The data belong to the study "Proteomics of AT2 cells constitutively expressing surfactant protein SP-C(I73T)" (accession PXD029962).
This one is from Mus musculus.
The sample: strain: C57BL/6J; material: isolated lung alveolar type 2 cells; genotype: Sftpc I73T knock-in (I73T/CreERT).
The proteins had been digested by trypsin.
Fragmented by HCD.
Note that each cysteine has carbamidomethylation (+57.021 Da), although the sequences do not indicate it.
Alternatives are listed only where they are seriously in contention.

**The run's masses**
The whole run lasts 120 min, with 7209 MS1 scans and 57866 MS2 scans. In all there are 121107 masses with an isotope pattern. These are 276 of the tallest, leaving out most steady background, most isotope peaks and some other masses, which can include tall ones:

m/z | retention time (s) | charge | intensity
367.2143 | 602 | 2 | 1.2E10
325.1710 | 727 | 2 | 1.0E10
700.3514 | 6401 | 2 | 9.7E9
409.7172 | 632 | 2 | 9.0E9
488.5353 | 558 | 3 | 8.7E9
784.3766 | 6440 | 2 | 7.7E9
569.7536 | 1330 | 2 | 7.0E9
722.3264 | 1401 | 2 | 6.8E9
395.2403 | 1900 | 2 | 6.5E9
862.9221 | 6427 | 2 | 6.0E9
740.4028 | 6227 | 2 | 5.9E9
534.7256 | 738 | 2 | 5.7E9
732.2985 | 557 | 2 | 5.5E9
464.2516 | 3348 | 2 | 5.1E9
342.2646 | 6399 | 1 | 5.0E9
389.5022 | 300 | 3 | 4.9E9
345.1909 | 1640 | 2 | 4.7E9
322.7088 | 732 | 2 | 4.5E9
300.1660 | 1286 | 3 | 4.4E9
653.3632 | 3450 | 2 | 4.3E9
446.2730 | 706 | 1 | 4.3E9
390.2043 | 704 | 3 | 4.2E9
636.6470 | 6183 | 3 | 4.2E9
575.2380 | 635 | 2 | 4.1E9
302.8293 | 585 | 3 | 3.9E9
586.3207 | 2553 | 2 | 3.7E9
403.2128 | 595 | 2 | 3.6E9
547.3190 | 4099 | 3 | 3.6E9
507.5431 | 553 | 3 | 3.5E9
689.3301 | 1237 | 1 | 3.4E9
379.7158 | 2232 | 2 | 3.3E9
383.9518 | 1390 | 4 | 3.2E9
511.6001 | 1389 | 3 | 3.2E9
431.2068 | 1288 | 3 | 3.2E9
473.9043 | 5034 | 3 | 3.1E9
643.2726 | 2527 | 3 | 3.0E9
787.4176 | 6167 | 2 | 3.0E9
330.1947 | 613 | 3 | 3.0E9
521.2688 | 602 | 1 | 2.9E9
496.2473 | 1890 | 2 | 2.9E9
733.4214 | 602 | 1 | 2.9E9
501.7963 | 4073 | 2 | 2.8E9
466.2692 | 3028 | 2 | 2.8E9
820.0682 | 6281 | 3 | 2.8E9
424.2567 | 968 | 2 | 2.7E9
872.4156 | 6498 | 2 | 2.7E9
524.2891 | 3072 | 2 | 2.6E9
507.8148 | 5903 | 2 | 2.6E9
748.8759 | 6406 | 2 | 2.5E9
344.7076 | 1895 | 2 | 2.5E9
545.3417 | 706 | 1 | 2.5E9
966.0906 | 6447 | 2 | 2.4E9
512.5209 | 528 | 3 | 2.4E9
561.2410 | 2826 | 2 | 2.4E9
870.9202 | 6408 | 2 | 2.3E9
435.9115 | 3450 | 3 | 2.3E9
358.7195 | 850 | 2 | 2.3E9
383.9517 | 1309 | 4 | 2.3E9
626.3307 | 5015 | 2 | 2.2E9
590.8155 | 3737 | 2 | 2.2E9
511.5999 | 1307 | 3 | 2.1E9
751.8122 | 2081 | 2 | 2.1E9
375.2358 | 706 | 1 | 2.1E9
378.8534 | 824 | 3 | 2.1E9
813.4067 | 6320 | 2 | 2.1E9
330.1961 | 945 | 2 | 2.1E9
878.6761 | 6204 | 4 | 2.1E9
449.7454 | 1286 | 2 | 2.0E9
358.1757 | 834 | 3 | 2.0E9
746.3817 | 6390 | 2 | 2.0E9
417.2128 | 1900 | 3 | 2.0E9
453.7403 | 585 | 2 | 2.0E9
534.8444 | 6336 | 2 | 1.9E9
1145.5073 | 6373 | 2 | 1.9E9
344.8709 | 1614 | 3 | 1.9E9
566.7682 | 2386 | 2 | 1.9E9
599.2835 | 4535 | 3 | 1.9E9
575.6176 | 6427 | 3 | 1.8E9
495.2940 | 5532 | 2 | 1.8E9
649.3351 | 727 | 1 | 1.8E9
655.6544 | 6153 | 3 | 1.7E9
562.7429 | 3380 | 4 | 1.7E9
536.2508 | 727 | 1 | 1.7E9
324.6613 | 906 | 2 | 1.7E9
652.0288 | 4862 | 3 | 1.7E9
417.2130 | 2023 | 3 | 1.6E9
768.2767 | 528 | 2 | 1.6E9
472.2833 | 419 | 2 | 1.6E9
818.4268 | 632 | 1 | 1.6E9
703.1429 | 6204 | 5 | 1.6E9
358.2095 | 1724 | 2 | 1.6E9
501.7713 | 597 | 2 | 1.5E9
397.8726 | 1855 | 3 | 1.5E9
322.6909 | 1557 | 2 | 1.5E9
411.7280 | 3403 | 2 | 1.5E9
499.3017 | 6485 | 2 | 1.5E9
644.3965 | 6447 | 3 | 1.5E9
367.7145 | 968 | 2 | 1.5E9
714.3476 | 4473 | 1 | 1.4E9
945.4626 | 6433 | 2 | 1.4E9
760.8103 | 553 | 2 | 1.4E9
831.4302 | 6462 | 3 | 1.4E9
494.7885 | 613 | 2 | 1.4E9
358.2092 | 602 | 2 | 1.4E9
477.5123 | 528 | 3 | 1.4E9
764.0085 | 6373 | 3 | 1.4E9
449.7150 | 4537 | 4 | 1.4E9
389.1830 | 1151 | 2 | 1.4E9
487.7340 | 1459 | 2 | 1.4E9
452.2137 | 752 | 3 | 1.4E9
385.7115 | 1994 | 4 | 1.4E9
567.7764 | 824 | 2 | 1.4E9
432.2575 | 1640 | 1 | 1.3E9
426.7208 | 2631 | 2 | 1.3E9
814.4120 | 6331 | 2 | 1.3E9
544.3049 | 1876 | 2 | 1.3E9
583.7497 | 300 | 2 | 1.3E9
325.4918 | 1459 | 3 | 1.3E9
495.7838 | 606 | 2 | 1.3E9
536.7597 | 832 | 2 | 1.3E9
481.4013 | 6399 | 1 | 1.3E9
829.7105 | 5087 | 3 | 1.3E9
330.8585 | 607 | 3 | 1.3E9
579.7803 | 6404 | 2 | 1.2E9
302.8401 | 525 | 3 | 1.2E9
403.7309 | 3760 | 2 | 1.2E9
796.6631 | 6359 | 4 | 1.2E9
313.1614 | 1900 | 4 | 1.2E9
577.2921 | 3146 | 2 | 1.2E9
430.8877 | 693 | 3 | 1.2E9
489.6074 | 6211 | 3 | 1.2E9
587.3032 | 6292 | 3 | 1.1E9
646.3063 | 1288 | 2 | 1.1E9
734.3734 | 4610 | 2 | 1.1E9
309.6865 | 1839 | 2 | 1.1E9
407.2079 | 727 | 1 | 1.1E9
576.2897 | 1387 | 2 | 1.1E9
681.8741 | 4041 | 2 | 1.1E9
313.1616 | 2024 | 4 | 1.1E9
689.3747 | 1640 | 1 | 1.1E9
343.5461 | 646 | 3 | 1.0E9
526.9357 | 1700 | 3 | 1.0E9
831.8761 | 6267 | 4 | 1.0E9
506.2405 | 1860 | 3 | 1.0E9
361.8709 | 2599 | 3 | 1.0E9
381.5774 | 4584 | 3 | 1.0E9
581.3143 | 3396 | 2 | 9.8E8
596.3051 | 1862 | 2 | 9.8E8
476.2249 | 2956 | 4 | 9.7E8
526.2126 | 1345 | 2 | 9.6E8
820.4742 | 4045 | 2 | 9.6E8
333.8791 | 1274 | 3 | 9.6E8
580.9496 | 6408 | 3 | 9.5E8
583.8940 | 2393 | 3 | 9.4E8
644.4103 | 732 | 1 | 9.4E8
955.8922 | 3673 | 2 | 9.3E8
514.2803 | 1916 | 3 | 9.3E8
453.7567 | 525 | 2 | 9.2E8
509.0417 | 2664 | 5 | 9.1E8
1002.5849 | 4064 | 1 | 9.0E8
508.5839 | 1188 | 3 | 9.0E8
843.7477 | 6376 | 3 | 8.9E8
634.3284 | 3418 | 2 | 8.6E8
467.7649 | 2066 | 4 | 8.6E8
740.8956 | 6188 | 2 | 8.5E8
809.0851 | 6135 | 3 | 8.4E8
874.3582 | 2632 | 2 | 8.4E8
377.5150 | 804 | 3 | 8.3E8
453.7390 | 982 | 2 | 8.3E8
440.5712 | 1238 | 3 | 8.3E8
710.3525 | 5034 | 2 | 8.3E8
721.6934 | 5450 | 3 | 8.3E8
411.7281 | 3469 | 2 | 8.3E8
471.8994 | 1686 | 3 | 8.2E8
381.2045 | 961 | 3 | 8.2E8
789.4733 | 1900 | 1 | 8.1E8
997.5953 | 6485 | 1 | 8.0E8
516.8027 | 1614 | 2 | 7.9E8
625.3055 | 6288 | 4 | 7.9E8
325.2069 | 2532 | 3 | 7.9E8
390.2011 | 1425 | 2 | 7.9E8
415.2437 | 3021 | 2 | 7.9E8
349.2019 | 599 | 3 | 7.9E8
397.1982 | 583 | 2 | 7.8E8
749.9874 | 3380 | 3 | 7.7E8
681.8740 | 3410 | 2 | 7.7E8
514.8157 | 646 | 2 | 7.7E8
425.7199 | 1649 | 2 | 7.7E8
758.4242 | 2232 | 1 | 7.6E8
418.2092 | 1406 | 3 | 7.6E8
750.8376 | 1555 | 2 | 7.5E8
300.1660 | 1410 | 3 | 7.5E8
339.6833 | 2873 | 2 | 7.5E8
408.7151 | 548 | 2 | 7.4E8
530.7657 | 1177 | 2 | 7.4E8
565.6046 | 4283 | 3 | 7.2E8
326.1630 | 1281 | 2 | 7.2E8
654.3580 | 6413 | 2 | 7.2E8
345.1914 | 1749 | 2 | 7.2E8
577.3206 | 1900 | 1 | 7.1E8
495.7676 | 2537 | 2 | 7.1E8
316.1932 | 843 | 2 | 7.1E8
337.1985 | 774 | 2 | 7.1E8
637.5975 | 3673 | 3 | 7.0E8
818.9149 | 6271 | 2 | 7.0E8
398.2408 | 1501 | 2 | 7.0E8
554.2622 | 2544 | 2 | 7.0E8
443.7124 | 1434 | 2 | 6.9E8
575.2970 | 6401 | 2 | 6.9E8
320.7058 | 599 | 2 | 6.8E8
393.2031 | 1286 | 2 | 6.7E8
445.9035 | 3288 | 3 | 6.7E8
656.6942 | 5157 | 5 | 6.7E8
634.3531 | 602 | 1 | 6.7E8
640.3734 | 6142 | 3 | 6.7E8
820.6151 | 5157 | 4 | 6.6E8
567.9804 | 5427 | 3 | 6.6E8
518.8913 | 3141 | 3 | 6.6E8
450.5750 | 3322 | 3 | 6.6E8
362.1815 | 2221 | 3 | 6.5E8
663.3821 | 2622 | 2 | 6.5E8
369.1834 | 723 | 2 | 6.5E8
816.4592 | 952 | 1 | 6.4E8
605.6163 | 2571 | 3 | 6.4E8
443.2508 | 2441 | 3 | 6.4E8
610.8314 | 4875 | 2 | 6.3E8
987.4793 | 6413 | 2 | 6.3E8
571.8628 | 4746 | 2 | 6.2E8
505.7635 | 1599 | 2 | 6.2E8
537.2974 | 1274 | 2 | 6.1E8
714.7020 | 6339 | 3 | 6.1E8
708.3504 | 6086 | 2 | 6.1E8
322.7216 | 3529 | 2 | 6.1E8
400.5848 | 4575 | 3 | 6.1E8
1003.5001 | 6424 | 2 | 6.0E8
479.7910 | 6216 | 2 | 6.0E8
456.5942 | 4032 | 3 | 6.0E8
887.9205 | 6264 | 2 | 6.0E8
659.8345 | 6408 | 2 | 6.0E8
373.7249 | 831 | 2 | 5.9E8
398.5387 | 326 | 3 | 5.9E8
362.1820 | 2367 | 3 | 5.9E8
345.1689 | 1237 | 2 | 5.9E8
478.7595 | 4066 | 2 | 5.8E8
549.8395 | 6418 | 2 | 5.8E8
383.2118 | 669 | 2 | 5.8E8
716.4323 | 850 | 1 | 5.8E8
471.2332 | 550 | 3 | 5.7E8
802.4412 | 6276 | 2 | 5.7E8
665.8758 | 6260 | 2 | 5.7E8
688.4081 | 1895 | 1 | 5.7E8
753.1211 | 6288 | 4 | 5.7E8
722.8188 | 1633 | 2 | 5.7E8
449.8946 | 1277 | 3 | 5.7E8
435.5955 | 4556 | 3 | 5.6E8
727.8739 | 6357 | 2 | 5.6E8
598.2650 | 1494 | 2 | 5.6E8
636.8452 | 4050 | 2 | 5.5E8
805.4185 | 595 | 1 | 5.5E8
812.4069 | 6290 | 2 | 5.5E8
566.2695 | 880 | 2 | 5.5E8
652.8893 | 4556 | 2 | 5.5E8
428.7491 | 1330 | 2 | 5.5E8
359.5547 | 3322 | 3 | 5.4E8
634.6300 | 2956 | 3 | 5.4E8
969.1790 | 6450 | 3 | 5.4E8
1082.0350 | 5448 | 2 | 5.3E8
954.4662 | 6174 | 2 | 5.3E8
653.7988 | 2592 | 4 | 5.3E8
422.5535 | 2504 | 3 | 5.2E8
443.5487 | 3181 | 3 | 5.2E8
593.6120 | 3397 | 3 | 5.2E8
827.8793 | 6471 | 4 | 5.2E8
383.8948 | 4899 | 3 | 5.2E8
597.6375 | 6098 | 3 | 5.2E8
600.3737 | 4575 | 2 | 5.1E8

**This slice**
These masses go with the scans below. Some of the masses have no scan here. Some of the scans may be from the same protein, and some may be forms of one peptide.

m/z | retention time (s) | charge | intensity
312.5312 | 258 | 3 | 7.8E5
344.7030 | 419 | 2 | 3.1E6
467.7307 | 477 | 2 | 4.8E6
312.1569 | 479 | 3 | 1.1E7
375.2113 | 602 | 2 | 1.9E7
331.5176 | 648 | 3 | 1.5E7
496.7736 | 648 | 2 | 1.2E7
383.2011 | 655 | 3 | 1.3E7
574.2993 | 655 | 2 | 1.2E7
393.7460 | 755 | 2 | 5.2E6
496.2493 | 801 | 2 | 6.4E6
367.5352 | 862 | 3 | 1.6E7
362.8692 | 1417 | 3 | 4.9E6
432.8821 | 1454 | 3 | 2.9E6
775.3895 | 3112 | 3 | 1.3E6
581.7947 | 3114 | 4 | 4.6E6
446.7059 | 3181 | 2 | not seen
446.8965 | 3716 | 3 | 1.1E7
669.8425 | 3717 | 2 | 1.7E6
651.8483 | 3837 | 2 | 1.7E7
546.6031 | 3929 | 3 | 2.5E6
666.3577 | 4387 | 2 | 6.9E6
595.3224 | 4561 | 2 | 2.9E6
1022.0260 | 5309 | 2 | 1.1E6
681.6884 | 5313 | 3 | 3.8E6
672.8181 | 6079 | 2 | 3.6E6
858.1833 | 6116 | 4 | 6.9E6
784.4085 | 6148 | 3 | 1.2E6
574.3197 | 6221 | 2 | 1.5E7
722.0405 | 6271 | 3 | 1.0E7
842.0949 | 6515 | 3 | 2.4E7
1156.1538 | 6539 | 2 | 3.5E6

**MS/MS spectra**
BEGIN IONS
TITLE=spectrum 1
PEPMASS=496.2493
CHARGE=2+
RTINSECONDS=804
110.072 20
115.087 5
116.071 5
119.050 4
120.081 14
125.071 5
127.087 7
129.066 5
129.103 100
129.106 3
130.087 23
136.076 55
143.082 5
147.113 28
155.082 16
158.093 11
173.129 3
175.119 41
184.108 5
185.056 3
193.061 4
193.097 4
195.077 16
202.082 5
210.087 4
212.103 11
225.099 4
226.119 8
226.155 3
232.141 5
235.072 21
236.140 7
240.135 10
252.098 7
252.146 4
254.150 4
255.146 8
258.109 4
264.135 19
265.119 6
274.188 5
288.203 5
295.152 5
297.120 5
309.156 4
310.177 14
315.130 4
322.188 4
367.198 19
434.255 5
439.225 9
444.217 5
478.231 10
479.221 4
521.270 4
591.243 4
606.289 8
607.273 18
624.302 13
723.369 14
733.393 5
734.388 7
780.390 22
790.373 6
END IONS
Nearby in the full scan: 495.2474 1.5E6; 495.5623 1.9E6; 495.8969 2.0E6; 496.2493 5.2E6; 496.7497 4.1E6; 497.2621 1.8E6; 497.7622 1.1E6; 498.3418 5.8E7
ID: NPGVQEGYK
Confidence in the match: near certain, 99%
Fragment assignments: 147.113 y1, 310.177 y2, 367.198 y3, 624.302 y5, 723.369 y6, 780.390 y7, 439.225 y8++, 212.103 b2, 129.103 y1-H2O, 130.087 y1-NH3, 478.231 y4-H2O, 606.289 y5-H2O, 195.077 b2-NH3, 252.098 b3-NH3, 479.221 b5-NH3, 184.108 a2, 254.150 int(PGV), 297.120 int(QEG-H2O), 315.130 int(QEG), 136.076 immonium Y

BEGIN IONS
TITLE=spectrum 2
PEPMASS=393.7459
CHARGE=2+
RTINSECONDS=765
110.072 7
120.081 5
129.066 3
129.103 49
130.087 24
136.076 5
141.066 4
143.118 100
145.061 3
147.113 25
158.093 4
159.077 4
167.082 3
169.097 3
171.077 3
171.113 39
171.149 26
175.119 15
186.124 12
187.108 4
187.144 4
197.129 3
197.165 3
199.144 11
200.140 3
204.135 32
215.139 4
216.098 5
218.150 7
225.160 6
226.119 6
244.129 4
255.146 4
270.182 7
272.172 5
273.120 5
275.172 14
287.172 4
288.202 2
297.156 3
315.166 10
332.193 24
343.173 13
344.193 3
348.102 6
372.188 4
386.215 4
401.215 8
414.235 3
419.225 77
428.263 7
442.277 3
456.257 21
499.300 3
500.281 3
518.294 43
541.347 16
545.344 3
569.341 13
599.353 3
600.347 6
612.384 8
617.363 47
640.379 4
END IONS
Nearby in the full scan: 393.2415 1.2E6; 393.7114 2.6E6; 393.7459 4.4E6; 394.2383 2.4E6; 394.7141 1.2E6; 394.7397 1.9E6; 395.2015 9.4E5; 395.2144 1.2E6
ID: KSKGAPAK
Confidence in the match: long shot, 35%
Fragment assignments: 147.113 y1, 218.150 y2, 569.341 b6, 640.379 b7, 129.103 y1-H2O, 130.087 y1-NH3, 200.140 y2-H2O, 541.347 a6, 612.384 a7

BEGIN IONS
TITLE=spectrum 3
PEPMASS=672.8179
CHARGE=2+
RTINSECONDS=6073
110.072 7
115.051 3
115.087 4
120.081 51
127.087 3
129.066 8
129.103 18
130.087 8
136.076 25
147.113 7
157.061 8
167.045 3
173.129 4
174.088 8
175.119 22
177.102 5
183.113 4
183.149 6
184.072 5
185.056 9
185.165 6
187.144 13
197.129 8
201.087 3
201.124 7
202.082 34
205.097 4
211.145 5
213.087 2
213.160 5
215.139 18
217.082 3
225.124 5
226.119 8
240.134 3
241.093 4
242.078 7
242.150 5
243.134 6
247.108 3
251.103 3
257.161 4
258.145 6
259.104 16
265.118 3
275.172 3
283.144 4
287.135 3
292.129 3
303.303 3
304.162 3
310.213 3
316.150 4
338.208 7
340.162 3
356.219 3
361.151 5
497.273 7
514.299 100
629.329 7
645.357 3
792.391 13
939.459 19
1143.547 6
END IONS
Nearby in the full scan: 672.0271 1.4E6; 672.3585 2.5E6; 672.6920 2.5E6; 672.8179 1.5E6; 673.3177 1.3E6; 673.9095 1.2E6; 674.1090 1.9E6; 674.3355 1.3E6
ID: NSGFFYDPIER
Confidence in the match: near certain, 99%
Fragment assignments: 175.119 y1, 304.162 y2, 514.299 y4, 629.329 y5, 792.391 y6, 939.459 y7, 1143.547 y9, 202.082 b2, 259.104 b3, 287.135 y2-NH3, 497.273 y4-NH3, 184.072 b2-H2O, 185.056 b2-NH3, 241.093 b3-H2O, 242.078 b3-NH3, 174.088 a2, 177.102 int(GF-CO), 183.149 int(PI-CO), 205.097 int(GF), 211.145 int(PI), 213.087 int(DP), 215.139 int(IE-CO), 225.124 int(IE-H2O), 243.134 int(IE), 292.129 int(SGF), 120.081 immonium F, 136.076 immonium Y

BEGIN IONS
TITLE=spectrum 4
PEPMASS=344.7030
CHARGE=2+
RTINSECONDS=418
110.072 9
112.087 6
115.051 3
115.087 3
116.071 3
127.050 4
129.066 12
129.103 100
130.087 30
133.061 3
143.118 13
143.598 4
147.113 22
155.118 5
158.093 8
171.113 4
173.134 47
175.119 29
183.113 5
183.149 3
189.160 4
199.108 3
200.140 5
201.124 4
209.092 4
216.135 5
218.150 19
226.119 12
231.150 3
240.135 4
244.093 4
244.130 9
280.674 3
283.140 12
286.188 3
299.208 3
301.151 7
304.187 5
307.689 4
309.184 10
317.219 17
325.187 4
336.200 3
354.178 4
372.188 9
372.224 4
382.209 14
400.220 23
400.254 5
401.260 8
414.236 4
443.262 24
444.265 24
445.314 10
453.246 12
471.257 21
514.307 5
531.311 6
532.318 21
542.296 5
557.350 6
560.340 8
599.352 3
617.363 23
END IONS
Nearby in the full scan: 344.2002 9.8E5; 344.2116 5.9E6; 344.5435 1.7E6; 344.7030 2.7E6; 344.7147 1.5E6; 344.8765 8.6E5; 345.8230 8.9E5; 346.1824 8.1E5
ID: AGDKVAK
Confidence in the match: near certain, 99%
Fragment assignments: 147.113 y1, 218.150 y2, 317.219 y3, 445.314 y4, 560.340 y5, 280.674 y5++, 617.363 y6, 309.184 y6++, 129.066 b2, 244.093 b3, 372.188 b4, 471.257 b5, 542.296 b6, 129.103 y1-H2O, 130.087 y1-NH3, 200.140 y2-H2O, 201.124 y2-NH3, 299.208 y3-H2O, 599.352 y6-H2O, 354.178 b4-H2O, 453.246 b5-H2O, 443.262 a5, 301.151 int(GDK), 400.220 int(GDKV), 414.236 int(DKVA)

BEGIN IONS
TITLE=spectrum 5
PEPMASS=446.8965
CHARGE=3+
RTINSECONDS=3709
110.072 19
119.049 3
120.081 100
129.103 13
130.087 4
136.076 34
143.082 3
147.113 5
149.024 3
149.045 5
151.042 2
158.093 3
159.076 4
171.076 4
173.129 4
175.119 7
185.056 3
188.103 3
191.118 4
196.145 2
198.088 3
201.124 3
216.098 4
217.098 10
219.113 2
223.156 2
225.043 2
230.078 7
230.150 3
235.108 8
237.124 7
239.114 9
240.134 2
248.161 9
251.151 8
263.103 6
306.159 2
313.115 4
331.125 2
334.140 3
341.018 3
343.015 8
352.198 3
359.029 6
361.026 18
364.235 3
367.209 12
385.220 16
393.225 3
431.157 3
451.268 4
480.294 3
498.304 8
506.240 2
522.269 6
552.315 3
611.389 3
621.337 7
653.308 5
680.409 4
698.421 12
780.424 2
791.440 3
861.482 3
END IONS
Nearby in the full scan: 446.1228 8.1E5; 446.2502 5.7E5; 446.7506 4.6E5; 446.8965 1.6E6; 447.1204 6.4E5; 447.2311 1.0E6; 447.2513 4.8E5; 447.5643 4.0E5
ID: FDNTYSLLHTK
Confidence in the match: near certain, 99%
Fragment assignments: 147.113 y1, 248.161 y2, 385.220 y3, 498.304 y4, 611.389 y5, 698.421 y6, 861.482 y7, 263.103 b2, 129.103 y1-H2O, 130.087 y1-NH3, 230.150 y2-H2O, 367.209 y3-H2O, 480.294 y4-H2O, 680.409 y6-H2O, 235.108 a2, 173.129 int(SL-CO), 188.103 int(NT-CO), 198.088 int(NT-H2O), 201.124 int(SL), 216.098 int(NT), 223.156 int(LH-CO), 230.078 int(DN), 239.114 int(HT), 251.151 int(LH), 313.115 int(DNT-H2O), 331.125 int(DNT), 352.198 int(LHT), 364.235 int(LLH), 451.268 int(SLLH), 110.072 immonium H, 120.081 immonium F, 136.076 immonium Y

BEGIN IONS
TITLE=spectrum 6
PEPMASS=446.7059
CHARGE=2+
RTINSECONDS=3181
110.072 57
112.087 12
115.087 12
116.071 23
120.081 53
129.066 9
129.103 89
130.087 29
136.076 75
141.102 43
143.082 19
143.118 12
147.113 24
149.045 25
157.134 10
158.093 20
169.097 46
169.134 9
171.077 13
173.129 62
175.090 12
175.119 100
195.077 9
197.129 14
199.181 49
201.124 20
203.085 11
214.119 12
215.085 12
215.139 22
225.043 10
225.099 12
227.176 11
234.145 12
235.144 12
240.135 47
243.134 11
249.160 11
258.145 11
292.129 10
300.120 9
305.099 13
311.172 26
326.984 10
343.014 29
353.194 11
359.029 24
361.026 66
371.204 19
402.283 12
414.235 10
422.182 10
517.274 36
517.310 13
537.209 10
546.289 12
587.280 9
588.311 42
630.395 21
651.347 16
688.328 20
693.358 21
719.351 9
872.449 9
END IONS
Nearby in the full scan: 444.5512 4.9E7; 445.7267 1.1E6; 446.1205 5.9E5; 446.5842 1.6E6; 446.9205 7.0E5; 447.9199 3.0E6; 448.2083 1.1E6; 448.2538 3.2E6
ID: (ac)-MMAAAAER
Confidence in the match: very likely, 90%
Fragment assignments: 175.119 y1, 517.274 y5, 588.311 y6, 719.351 y7, 305.099 b2, 158.093 y1-NH3, 112.087 immonium R-NH3

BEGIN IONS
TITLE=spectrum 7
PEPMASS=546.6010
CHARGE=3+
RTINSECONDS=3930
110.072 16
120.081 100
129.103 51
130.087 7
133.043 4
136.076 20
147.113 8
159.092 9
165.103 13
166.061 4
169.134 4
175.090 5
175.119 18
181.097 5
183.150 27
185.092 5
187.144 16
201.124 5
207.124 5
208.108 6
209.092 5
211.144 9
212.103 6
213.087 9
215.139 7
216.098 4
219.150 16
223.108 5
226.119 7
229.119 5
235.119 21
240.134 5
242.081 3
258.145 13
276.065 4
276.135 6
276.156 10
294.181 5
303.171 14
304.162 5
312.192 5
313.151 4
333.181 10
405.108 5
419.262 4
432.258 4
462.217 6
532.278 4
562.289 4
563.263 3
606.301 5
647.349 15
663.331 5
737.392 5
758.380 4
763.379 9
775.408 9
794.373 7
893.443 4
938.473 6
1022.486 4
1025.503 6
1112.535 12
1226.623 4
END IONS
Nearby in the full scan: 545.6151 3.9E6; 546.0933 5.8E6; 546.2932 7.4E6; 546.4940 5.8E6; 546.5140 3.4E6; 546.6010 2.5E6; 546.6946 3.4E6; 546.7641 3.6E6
ID: MAQSVVEVMEDSKGK
Confidence in the match: very likely, 90%
Fragment assignments: 147.113 y1, 419.262 y4, 663.331 y6, 794.373 y7, 893.443 y8, 1022.486 y9, 129.103 y1-H2O, 130.087 y1-NH3, 175.090 a2

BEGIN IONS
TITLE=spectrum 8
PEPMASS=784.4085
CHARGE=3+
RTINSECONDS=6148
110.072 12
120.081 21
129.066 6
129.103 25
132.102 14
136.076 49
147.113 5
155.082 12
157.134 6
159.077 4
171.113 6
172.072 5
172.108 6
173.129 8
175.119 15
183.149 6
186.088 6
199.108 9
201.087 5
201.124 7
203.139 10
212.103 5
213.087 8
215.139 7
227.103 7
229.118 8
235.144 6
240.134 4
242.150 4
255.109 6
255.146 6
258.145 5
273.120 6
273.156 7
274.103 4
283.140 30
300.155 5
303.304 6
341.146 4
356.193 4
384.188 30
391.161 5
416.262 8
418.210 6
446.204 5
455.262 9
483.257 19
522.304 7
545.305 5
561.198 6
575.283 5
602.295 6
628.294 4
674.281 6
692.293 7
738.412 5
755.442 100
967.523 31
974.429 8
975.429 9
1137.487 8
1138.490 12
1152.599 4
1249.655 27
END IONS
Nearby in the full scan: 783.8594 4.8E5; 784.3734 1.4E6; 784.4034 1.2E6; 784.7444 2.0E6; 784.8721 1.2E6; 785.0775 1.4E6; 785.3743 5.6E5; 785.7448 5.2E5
ID: GNTYALPTGQVPGQPDPLELQR
Confidence in the match: very likely, 90%
Fragment assignments: 175.119 y1, 416.262 y3, 545.305 y4, 273.156 y4++, 755.442 y6, 967.523 y8, 1152.599 y10, 1249.655 y11, 172.072 b2, 273.120 b3, 738.412 y6-NH3, 255.109 b3-H2O, 602.295 b6-H2O, 283.140 int(PGQ), 341.146 int(QPD), 384.188 int(PTGQ), 483.257 int(PTGQV), 136.076 immonium Y

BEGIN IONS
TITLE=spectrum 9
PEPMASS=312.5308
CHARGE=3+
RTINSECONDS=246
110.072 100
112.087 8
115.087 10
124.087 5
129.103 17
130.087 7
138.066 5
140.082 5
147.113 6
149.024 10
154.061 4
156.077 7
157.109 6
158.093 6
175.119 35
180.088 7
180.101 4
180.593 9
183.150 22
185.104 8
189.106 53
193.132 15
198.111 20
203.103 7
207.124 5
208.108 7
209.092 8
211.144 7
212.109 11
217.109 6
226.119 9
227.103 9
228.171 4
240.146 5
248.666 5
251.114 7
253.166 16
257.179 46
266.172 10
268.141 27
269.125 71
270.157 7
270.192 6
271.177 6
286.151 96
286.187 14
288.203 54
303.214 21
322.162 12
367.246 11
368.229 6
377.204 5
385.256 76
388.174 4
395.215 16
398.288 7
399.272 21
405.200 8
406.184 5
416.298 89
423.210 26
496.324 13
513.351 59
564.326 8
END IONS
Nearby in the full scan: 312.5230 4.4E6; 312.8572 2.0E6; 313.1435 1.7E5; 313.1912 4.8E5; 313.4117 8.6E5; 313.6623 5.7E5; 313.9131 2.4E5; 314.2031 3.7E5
ID: HRQKPLR picked at isotope +1
Confidence in the match: toss-up, 45%
Competing matches: KRPLHQR picked at isotope +1 (long shot, 5%)
The fragments do not clearly separate these candidates.
Fragment assignments (best match): 175.119 y1, 288.203 y2, 385.256 y3, 193.132 y3++, 513.351 y4, 257.179 y4++, 157.109 y1-H2O, 158.093 y1-NH3, 270.192 y2-H2O, 271.177 y2-NH3, 367.246 y3-H2O, 368.229 y3-NH3, 496.324 y4-NH3, 248.666 y4-NH3++, 405.200 b3-NH3, 203.103 b3-NH3++, 266.172 a2, 110.072 immonium H, 112.087 immonium R-NH3

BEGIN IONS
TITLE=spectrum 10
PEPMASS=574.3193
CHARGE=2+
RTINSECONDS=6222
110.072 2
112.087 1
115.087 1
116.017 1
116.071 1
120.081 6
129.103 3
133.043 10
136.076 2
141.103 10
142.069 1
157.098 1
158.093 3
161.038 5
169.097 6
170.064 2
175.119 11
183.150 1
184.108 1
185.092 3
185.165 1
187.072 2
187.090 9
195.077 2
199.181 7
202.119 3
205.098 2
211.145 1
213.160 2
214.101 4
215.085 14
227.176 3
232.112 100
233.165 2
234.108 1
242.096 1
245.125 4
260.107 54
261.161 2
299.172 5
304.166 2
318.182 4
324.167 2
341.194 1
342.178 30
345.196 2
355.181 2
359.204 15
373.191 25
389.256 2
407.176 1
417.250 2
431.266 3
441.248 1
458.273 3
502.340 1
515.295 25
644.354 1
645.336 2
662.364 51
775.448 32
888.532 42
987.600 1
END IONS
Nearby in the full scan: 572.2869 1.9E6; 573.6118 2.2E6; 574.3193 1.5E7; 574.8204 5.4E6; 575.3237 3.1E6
ID: CVLIFGVPSR
Confidence in the match: near certain, 99%
Fragment assignments: 175.119 y1, 359.204 y3, 458.273 y4, 515.295 y5, 662.364 y6, 775.448 y7, 888.532 y8, 987.600 y9, 260.107 b2, 373.191 b3, 158.093 y1-NH3, 245.125 y2-NH3, 341.194 y3-H2O, 342.178 y3-NH3, 441.248 y4-NH3, 644.354 y6-H2O, 645.336 y6-NH3, 242.096 b2-H2O, 355.181 b3-H2O, 133.043 a1, 232.112 a2, 345.196 a3, 129.103 int(GV-CO), 157.098 int(GV), 185.092 int(PS), 185.165 int(VL-CO), 199.181 int(LI-CO), 205.098 int(FG), 213.160 int(VL), 227.176 int(LI), 233.165 int(IF-CO), 261.161 int(IF), 304.166 int(FGV), 318.182 int(IFG), 417.250 int(IFGV), 431.266 int(LIFG), 112.087 immonium R-NH3, 120.081 immonium F

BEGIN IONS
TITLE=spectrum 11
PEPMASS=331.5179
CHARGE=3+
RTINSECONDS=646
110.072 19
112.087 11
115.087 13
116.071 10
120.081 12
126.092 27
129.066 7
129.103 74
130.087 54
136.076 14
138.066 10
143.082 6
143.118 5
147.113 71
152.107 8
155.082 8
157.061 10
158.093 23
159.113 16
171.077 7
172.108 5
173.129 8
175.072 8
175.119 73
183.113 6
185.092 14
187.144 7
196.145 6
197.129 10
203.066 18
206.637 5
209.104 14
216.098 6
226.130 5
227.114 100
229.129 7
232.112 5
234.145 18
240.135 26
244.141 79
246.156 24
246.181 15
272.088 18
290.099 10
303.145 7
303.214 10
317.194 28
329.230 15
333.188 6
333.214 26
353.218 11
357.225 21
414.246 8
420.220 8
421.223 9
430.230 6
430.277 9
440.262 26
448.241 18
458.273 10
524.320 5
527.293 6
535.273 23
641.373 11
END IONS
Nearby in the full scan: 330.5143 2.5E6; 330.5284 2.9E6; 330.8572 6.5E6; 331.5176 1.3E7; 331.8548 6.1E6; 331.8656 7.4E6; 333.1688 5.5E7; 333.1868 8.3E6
ID: SRLTSDSVK
Confidence in the match: near certain, 99%
Fragment assignments: 147.113 y1, 246.181 y2, 333.214 y3, 448.241 y4, 535.273 y5, 244.141 b2, 357.225 b3, 458.273 b4, 129.103 y1-H2O, 130.087 y1-NH3, 430.230 y4-H2O, 226.130 b2-H2O, 227.114 b2-NH3, 440.262 b4-H2O, 527.293 b5-H2O, 329.230 a3, 430.277 a4, 175.072 int(SD-CO), 203.066 int(SD), 272.088 int(SDS-H2O), 290.099 int(SDS), 112.087 immonium R-NH3

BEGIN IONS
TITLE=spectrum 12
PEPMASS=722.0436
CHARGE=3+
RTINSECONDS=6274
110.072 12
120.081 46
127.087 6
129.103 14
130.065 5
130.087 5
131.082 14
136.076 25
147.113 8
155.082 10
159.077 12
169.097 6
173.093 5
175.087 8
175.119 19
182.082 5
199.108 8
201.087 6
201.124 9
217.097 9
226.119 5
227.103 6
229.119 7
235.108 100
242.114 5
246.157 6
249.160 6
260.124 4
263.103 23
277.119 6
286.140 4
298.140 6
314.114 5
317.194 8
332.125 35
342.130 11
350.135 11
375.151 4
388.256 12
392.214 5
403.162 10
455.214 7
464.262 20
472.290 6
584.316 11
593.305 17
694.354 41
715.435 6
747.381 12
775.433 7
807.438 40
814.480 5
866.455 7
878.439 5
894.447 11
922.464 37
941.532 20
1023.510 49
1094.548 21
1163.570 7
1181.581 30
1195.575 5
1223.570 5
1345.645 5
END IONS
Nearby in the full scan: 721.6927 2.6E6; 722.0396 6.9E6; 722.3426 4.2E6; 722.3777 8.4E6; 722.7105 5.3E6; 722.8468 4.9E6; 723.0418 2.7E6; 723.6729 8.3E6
ID: ALRNEYFEAEPEDLVAGIK
Confidence in the match: very likely, 90%
Fragment assignments: 147.113 y1, 388.256 y4, 715.435 y7, 941.532 y9, 584.316 b5, 747.381 b6, 894.447 b7, 1223.570 b10, 129.103 y1-H2O, 130.087 y1-NH3, 866.455 a7, 1195.575 a10, 120.081 immonium F, 136.076 immonium Y
Probably mixed in: DFSATDLTEFAAR, 2+, precursor 722.34. Ions: 175.119 y1, 246.157 y2, 263.103 b2, 317.194 y3, 350.135 b3, 464.262 y4, 593.305 y5, 694.354 y6, 807.438 y7, 922.464 y8, 1023.510 y9, 1094.548 y10, 1181.581 y11

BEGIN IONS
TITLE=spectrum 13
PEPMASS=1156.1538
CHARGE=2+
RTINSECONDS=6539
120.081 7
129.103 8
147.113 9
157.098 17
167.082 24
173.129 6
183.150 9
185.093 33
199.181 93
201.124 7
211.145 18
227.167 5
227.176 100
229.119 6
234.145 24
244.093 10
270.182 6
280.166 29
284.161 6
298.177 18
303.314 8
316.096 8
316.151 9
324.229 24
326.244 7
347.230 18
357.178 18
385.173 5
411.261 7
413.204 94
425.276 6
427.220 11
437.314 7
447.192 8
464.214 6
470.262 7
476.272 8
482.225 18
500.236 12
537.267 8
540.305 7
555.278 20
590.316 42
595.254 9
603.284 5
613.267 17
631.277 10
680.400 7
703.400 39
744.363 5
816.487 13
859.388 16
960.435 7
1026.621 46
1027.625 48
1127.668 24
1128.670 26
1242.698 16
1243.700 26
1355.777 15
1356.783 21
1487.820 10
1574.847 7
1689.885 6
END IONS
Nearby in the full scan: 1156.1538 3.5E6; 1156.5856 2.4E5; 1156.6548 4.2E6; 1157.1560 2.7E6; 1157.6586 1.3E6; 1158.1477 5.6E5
ID: ILVPSLDSMLDTPLIINELSK
Confidence in the match: near certain, 99%
Fragment assignments: 147.113 y1, 234.145 y2, 347.230 y3, 476.272 y4, 590.316 y5, 703.400 y6, 816.487 y7, 1026.621 y9, 1127.668 y10, 1242.698 y11, 1355.777 y12, 227.176 b2, 326.244 b3, 129.103 y1-H2O, 199.181 a2, 280.166 int(PSL-H2O), 284.161 int(VPS), 298.177 int(PSL), 316.151 int(SLD), 324.229 int(PLI), 357.178 int(INE), 413.204 int(PSLD), 425.276 int(TPLI), 427.220 int(LDTP), 437.314 int(PLII), 447.192 int(LDSM), 470.262 int(IINE), 500.236 int(PSLDS), 631.277 int(PSLDSM), 680.400 int(PLIINE), 1027.625 y9 isotope, 1128.670 y10 isotope, 1356.783 y12 isotope

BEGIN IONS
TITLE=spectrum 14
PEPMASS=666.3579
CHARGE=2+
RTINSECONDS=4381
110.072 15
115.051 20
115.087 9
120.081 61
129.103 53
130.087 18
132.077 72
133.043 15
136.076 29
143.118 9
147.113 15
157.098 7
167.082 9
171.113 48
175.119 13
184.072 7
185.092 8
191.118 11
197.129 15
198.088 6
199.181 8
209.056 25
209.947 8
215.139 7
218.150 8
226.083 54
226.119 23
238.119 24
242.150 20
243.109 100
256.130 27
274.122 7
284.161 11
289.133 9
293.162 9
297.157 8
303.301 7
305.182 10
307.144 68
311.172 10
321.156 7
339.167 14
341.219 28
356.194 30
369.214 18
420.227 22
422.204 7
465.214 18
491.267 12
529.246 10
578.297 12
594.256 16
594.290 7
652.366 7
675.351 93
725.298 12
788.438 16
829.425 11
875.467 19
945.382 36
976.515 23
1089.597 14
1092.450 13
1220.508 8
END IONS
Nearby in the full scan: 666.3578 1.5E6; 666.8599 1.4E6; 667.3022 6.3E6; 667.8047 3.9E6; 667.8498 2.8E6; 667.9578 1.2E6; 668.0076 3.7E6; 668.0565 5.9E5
ID: NQLTSLPSAICK
Confidence in the match: near certain, 99%
Fragment assignments: 147.113 y1, 307.144 y2, 420.227 y3, 491.267 y4, 578.297 y5, 675.351 y6, 788.438 y7, 875.467 y8, 976.515 y9, 1089.597 y10, 243.109 b2, 356.194 b3, 129.103 y1-H2O, 130.087 y1-NH3, 289.133 y2-H2O, 226.083 b2-NH3, 339.167 b3-NH3, 238.119 int(PSA-H2O), 256.130 int(PSA), 369.214 int(LPSA), 529.246 int(PSAIC), 133.043 immonium C(cam)
Probably mixed in: IGAFGYMECSAK, 2+, precursor 667.30. Ions: 171.113 b2, 218.150 y2, 242.150 b3, 305.182 y3, 465.214 y4, 594.256 y5, 725.298 y6, 945.382 y8, 1092.450 y9, 1220.508 y11

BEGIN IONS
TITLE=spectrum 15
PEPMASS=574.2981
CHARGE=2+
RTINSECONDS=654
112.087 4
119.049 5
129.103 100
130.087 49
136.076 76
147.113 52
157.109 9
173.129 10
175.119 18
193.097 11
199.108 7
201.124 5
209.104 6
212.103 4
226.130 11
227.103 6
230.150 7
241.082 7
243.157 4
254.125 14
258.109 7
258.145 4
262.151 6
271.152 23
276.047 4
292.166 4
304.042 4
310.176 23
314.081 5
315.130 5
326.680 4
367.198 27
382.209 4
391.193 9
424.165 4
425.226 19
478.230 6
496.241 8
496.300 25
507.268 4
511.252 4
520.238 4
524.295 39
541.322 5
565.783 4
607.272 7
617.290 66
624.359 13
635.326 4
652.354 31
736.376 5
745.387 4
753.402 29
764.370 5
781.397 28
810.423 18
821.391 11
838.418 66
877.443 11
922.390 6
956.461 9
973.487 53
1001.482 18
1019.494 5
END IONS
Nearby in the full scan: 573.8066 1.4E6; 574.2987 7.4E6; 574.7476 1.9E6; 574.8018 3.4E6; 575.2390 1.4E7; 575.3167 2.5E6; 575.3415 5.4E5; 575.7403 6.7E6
Against scan 1, the neutral mass is about 156.10 Da heavier. Shared peaks include scan 1's y1, y2 and y3.
ID: RNPGVQEGYK
Confidence in the match: near certain, 99%
Fragment assignments: 147.113 y1, 310.176 y2, 367.198 y3, 496.241 y4, 877.443 y8, 271.152 b2, 425.226 b4, 524.295 b5, 652.354 b6, 326.680 b6++, 781.397 b7, 838.418 b8, 1001.482 b9, 129.103 y1-H2O, 130.087 y1-NH3, 292.166 y2-H2O, 478.230 y4-H2O, 607.272 y5-NH3, 254.125 b2-NH3, 507.268 b5-NH3, 635.326 b6-NH3, 764.370 b7-NH3, 821.391 b8-NH3, 243.157 a2, 496.300 a5, 624.359 a6, 753.402 a7, 810.423 a8, 973.487 a9, 565.783 p-NH3++, 212.103 int(NP), 258.109 int(QE), 315.130 int(QEG), 382.209 int(PGVQ), 511.252 int(PGVQE), 112.087 immonium R-NH3, 136.076 immonium Y

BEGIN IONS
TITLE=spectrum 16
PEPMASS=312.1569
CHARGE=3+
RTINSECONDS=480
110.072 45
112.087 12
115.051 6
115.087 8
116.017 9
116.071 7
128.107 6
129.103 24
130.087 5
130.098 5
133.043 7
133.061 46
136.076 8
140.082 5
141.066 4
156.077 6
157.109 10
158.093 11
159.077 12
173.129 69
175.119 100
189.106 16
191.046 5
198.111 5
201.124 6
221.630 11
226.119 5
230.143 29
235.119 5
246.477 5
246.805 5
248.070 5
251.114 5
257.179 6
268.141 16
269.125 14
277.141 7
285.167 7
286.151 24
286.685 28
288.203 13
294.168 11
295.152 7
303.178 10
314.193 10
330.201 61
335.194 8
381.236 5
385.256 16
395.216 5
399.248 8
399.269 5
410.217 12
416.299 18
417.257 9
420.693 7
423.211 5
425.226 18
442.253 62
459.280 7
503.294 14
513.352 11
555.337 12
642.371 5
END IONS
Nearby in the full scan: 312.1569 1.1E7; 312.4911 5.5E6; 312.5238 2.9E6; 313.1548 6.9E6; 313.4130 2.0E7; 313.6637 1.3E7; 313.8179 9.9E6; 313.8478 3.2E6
ID: DCSIQRR
Confidence in the match: near certain, 99%
Fragment assignments: 175.119 y1, 459.280 y3, 230.143 y3++, 286.685 y4++, 330.201 y5++, 410.217 y6++, 157.109 y1-H2O, 158.093 y1-NH3, 314.193 y2-NH3, 442.253 y3-NH3, 221.630 y3-NH3++, 555.337 y4-NH3, 642.371 y5-NH3, 248.070 a2, 112.087 immonium R-NH3, 133.043 immonium C(cam)

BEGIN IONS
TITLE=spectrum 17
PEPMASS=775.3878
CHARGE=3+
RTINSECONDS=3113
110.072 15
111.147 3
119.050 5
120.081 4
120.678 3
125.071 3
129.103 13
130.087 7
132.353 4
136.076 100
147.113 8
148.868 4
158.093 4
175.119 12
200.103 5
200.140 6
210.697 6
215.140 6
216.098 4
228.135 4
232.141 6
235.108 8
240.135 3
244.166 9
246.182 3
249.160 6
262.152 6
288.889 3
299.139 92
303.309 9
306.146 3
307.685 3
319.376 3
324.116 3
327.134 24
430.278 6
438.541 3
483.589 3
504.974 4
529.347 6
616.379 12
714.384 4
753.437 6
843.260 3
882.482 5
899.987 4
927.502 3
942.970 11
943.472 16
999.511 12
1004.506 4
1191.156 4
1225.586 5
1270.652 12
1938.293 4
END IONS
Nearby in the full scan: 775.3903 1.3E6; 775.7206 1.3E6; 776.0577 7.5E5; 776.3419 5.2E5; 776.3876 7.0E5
ID: YYLSNQERPQYEHSVVVGR
Confidence in the match: near certain, 99%
Fragment assignments: 175.119 y1, 232.141 y2, 430.278 y4, 529.347 y5, 616.379 y6, 753.437 y7, 882.482 y8, 1270.652 y11, 942.970 y16++, 999.511 y17++, 327.134 b2, 158.093 y1-NH3, 299.139 a2, 110.072 immonium H, 136.076 immonium Y, 943.472 y16++ isotope

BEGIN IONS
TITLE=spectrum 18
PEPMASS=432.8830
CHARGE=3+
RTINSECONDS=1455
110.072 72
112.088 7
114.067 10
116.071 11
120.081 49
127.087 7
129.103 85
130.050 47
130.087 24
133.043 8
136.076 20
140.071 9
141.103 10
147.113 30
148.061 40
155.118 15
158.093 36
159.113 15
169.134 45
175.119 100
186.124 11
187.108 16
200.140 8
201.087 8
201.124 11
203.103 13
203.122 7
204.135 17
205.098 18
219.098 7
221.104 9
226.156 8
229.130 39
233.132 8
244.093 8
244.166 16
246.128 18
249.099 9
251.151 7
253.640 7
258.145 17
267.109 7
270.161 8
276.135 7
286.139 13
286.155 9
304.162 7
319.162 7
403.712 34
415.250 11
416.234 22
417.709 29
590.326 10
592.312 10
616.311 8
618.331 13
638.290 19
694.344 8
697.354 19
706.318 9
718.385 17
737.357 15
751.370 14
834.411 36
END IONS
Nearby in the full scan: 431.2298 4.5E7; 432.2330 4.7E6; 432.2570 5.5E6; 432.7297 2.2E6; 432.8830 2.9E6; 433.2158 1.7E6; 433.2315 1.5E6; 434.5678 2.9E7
ID: KPVEEGGHLMAE
Confidence in the match: very likely, 90%
Fragment assignments: 148.061 y1, 219.098 y2, 226.156 b2, 697.354 b7, 834.411 b8, 417.709 b8++, 130.050 y1-H2O, 201.087 y2-H2O, 244.093 int(EGG), 110.072 immonium H

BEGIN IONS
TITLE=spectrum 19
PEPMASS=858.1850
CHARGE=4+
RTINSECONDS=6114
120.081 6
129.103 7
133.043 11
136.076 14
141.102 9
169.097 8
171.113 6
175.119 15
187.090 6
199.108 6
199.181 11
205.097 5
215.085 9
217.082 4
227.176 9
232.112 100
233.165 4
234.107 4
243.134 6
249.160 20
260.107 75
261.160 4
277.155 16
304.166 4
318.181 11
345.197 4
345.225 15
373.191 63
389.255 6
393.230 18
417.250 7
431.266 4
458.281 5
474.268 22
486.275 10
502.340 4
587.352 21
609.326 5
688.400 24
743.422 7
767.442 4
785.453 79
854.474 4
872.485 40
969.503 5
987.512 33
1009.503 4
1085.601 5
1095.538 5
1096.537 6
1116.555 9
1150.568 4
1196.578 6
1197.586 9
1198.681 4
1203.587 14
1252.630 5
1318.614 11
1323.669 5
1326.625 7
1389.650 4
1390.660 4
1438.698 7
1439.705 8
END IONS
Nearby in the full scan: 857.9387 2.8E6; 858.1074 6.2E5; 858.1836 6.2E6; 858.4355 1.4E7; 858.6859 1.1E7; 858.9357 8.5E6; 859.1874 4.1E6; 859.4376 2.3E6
Against scan 10, this peptide measures about 2282.09 Da heavier. Recurring here: scan 10's b2, b3 and y1.
ID: CVLIFGVPSRVPKDEQGSAADSEDSPTIEAVR
Confidence in the match: near certain, 99%
Fragment assignments: 175.119 y1, 345.225 y3, 474.268 y4, 587.352 y5, 688.400 y6, 785.453 y7, 393.230 y7++, 872.485 y8, 987.512 y9, 1116.555 y10, 1203.587 y11, 1318.614 y12, 1389.650 y13, 260.107 b2, 373.191 b3, 486.275 b4, 609.326 b16+++, 767.442 y7-H2O, 854.474 y8-H2O, 969.503 y9-H2O, 1390.660 y27-NH3++, 133.043 a1, 232.112 a2, 345.197 a3, 458.281 a4, 171.113 int(AV), 199.108 int(PT), 199.181 int(LI-CO), 205.097 int(FG), 217.082 int(SE), 227.176 int(LI), 233.165 int(IF-CO), 243.134 int(IE), 261.160 int(IF), 304.166 int(FGV), 318.181 int(IFG), 417.250 int(IFGV), 431.266 int(LIFG), 120.081 immonium F

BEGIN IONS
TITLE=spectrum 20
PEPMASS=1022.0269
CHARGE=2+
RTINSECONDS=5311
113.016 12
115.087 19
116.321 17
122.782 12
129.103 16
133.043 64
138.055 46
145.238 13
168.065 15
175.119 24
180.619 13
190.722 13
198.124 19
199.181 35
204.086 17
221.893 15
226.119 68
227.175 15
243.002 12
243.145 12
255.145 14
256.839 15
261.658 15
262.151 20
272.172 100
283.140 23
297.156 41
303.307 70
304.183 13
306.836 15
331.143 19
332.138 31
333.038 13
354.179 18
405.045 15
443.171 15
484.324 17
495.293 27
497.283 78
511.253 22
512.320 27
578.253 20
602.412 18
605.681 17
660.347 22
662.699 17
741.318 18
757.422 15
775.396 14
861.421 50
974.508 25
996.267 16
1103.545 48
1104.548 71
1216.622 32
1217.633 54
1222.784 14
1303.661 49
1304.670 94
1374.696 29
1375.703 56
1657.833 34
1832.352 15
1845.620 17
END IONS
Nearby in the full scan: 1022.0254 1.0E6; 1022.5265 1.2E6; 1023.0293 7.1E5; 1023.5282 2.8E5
ID: LLCGPQASIEISNYPQPR
Confidence in the match: near certain, 99%
Fragment assignments: 175.119 y1, 272.172 y2, 497.283 y4, 660.347 y5, 861.421 y7, 974.508 y8, 1103.545 y9, 1216.622 y10, 1303.661 y11, 1374.696 y12, 227.175 b2, 255.145 y2-NH3, 199.181 a2, 283.140 int(GPQ), 297.156 int(PQA), 331.143 int(LCG), 354.179 int(GPQA), 443.171 int(CGPQ), 133.043 immonium C(cam)

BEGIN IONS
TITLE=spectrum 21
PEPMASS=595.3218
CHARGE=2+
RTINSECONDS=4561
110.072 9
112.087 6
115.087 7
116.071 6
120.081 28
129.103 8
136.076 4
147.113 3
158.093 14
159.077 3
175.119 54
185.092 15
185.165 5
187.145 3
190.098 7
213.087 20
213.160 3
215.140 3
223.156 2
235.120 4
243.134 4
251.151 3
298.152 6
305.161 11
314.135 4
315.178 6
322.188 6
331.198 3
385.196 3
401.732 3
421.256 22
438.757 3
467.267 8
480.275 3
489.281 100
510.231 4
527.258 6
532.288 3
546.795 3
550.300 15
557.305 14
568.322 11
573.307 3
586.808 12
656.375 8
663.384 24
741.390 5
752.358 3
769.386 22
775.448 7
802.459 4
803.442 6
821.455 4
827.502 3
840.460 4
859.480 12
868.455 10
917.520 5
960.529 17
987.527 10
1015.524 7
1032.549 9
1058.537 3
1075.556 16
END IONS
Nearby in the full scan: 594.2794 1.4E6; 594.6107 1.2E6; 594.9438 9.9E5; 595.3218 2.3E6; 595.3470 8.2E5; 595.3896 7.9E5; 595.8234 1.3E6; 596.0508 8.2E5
ID: PDTGRIEVFR
Confidence in the match: near certain, 99%
Fragment assignments: 175.119 y1, 322.188 y2, 421.256 y3, 550.300 y4, 663.384 y5, 438.757 y7++, 489.281 y8++, 546.795 y9++, 213.087 b2, 314.135 b3, 527.258 b5, 769.386 b7, 385.196 b7++, 868.455 b8, 1015.524 b9, 158.093 y1-NH3, 305.161 y2-NH3, 532.288 y4-H2O, 802.459 y6-NH3, 401.732 y6-NH3++, 859.480 y7-NH3, 960.529 y8-NH3, 480.275 y8-H2O++, 1075.556 y9-NH3, 510.231 b5-NH3, 752.358 b7-NH3, 185.092 a2, 741.390 a7, 840.460 a8, 987.527 a9, 586.808 p-NH3++, 159.077 int(TG), 215.140 int(IE-CO), 243.134 int(IE), 315.178 int(TGR), 112.087 immonium R-NH3, 120.081 immonium F

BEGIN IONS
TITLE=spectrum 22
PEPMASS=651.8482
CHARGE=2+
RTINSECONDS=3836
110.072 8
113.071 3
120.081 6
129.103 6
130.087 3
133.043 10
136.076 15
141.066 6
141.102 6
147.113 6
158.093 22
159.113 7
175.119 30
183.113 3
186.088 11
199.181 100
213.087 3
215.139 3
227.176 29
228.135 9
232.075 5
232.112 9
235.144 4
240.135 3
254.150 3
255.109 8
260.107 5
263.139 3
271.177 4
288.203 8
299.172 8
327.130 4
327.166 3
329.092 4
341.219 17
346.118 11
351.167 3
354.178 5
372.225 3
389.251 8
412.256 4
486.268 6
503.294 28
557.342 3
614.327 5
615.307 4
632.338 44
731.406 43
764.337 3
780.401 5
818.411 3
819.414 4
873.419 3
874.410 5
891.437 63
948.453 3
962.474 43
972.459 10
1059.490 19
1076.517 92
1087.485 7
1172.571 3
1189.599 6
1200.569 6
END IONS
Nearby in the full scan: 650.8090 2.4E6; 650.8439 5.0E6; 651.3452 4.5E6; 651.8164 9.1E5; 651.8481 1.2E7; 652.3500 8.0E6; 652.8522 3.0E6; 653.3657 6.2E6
ID: LINACVENTLR
Confidence in the match: near certain, 99%
Fragment assignments: 175.119 y1, 288.203 y2, 389.251 y3, 503.294 y4, 632.338 y5, 731.406 y6, 891.437 y7, 962.474 y8, 1076.517 y9, 1189.599 y10, 227.176 b2, 341.219 b3, 412.256 b4, 158.093 y1-NH3, 271.177 y2-NH3, 372.225 y3-NH3, 486.268 y4-NH3, 614.327 y5-H2O, 615.307 y5-NH3, 873.419 y7-H2O, 874.410 y7-NH3, 1059.490 y9-NH3, 1172.571 y10-NH3, 199.181 a2, 186.088 int(NA), 215.139 int(TL), 228.135 int(IN), 232.075 int(AC), 232.112 int(CV-CO), 260.107 int(CV), 299.172 int(INA), 346.118 int(NAC), 133.043 immonium C(cam)

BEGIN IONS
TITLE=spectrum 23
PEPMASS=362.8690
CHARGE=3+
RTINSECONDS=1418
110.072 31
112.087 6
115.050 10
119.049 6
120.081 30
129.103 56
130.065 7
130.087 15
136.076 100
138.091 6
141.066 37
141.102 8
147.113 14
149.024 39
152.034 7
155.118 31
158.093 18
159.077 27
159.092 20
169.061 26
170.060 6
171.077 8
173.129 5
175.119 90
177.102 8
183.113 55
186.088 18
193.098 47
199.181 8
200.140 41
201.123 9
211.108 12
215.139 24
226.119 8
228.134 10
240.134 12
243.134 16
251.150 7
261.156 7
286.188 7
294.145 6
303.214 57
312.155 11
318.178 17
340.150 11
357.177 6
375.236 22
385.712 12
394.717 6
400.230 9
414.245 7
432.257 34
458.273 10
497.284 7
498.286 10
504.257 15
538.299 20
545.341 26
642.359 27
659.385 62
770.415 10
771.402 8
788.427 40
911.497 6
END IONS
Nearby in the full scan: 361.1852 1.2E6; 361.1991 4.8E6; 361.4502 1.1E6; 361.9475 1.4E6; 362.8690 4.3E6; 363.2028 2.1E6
ID: ANLENLEKR
Confidence in the match: near certain, 99%
Fragment assignments: 175.119 y1, 303.214 y2, 432.257 y3, 545.341 y4, 659.385 y5, 788.427 y6, 394.717 y6++, 186.088 b2, 286.188 y2-NH3, 414.245 y3-H2O, 642.359 y5-NH3, 770.415 y6-H2O, 771.402 y6-NH3, 385.712 y6-H2O++, 169.061 b2-NH3, 158.093 a2, 357.177 int(NLE), 112.087 immonium R-NH3

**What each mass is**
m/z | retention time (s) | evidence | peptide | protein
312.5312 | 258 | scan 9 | HRQKPLR picked at isotope +1 (only a guess) | -
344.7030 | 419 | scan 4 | AGDKVAK | Pc
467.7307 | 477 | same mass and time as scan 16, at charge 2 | DCSIQRR | Pc (or a close relative)
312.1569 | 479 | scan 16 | DCSIQRR | Pc (or a close relative)
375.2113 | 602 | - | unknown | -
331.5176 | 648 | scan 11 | SRLTSDSVK | Pc
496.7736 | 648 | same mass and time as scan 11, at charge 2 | SRLTSDSVK | Pc
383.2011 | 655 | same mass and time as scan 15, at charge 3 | RNPGVQEGYK | Paics
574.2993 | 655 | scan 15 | RNPGVQEGYK | Paics
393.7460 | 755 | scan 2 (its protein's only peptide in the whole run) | KSKGAPAK (only a guess) | Sox12, if the peptide is right (rests on one peptide)
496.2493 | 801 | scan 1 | NPGVQEGYK | Paics
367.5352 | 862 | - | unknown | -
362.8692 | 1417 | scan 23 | ANLENLEKR | Atp6v1c2
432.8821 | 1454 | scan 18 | KPVEEGGHLMAE | Rsph3a (or a close relative)
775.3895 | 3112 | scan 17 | YYLSNQERPQYEHSVVVGR | Sec14l4
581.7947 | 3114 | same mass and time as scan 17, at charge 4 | YYLSNQERPQYEHSVVVGR | Sec14l4
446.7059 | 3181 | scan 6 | (ac)-MMAAAAER | Mettl26
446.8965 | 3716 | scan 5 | FDNTYSLLHTK | Sec14l4
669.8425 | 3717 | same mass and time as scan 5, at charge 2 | FDNTYSLLHTK | Sec14l4
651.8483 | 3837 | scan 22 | LINACVENTLR | Abca3
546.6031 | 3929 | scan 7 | MAQSVVEVMEDSKGK | Atp6v1c2
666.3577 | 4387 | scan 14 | NQLTSLPSAICK | Flii
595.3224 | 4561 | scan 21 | PDTGRIEVFR | Pc
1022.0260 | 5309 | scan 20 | LLCGPQASIEISNYPQPR | Abca3
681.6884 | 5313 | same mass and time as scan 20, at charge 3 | LLCGPQASIEISNYPQPR | Abca3
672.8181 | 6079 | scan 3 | NSGFFYDPIER | Rsph3a (or a close relative)
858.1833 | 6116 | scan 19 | CVLIFGVPSRVPKDEQGSAADSEDSPTIEAVR | Alad
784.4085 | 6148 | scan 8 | GNTYALPTGQVPGQPDPLELQR | Rsph3a (or a close relative)
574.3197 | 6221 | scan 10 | CVLIFGVPSR | Alad
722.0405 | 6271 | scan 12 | ALRNEYFEAEPEDLVAGIK | Abca3
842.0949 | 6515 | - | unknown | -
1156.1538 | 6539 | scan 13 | ILVPSLDSMLDTPLIINELSK | Abca3

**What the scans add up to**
- Scans 1 and 15: 2 peptides of Bifunctional phosphoribosylaminoimidazole carboxylase/phosphoribosylaminoimidazole succinocarboxamide synthetase (Paics, Q9DCL9). These scans cover residues 111-120 of its 425 residues.
- Scans 3, 8 and 18: 3 peptides of Radial spoke head protein 3 homolog A (Rsph3a, Q3UFY4). These scans cover residues 184-205, 402-412 and 505-516 of its 516 residues. Each could also come from a close relative.
- Scans 4, 11, 16 and 21: 4 peptides of Pyruvate carboxylase, mitochondrial (Pc, Q05920). These scans cover residues 264-270, 289-297, 389-398 and 1127-1133 of its 1178 residues. 1 of the peptides could also come from a close relative.
- Scans 5 and 17: 2 peptides of SEC14-like protein 4 (Sec14l4, Q8R0F9). These scans cover residues 268-286 and 365-375 of its 403 residues.
- Scans 7 and 23: 2 peptides of V-type proton ATPase subunit C 2 (Atp6v1c2, Q99L60). These scans cover residues 71-85 and 147-155 of its 427 residues.
- Scans 10 and 19: 2 peptides of Delta-aminolevulinic acid dehydratase (Alad, P10518). These scans cover residues 75-106 of its 330 residues.
- Scans 12, 13, 20 and 22: 4 peptides of Phospholipid-transporting ATPase ABCA3 (Abca3, Q8R420). These scans cover residues 513-531, 1064-1081, 1368-1388 and 1490-1500 of its 1704 residues.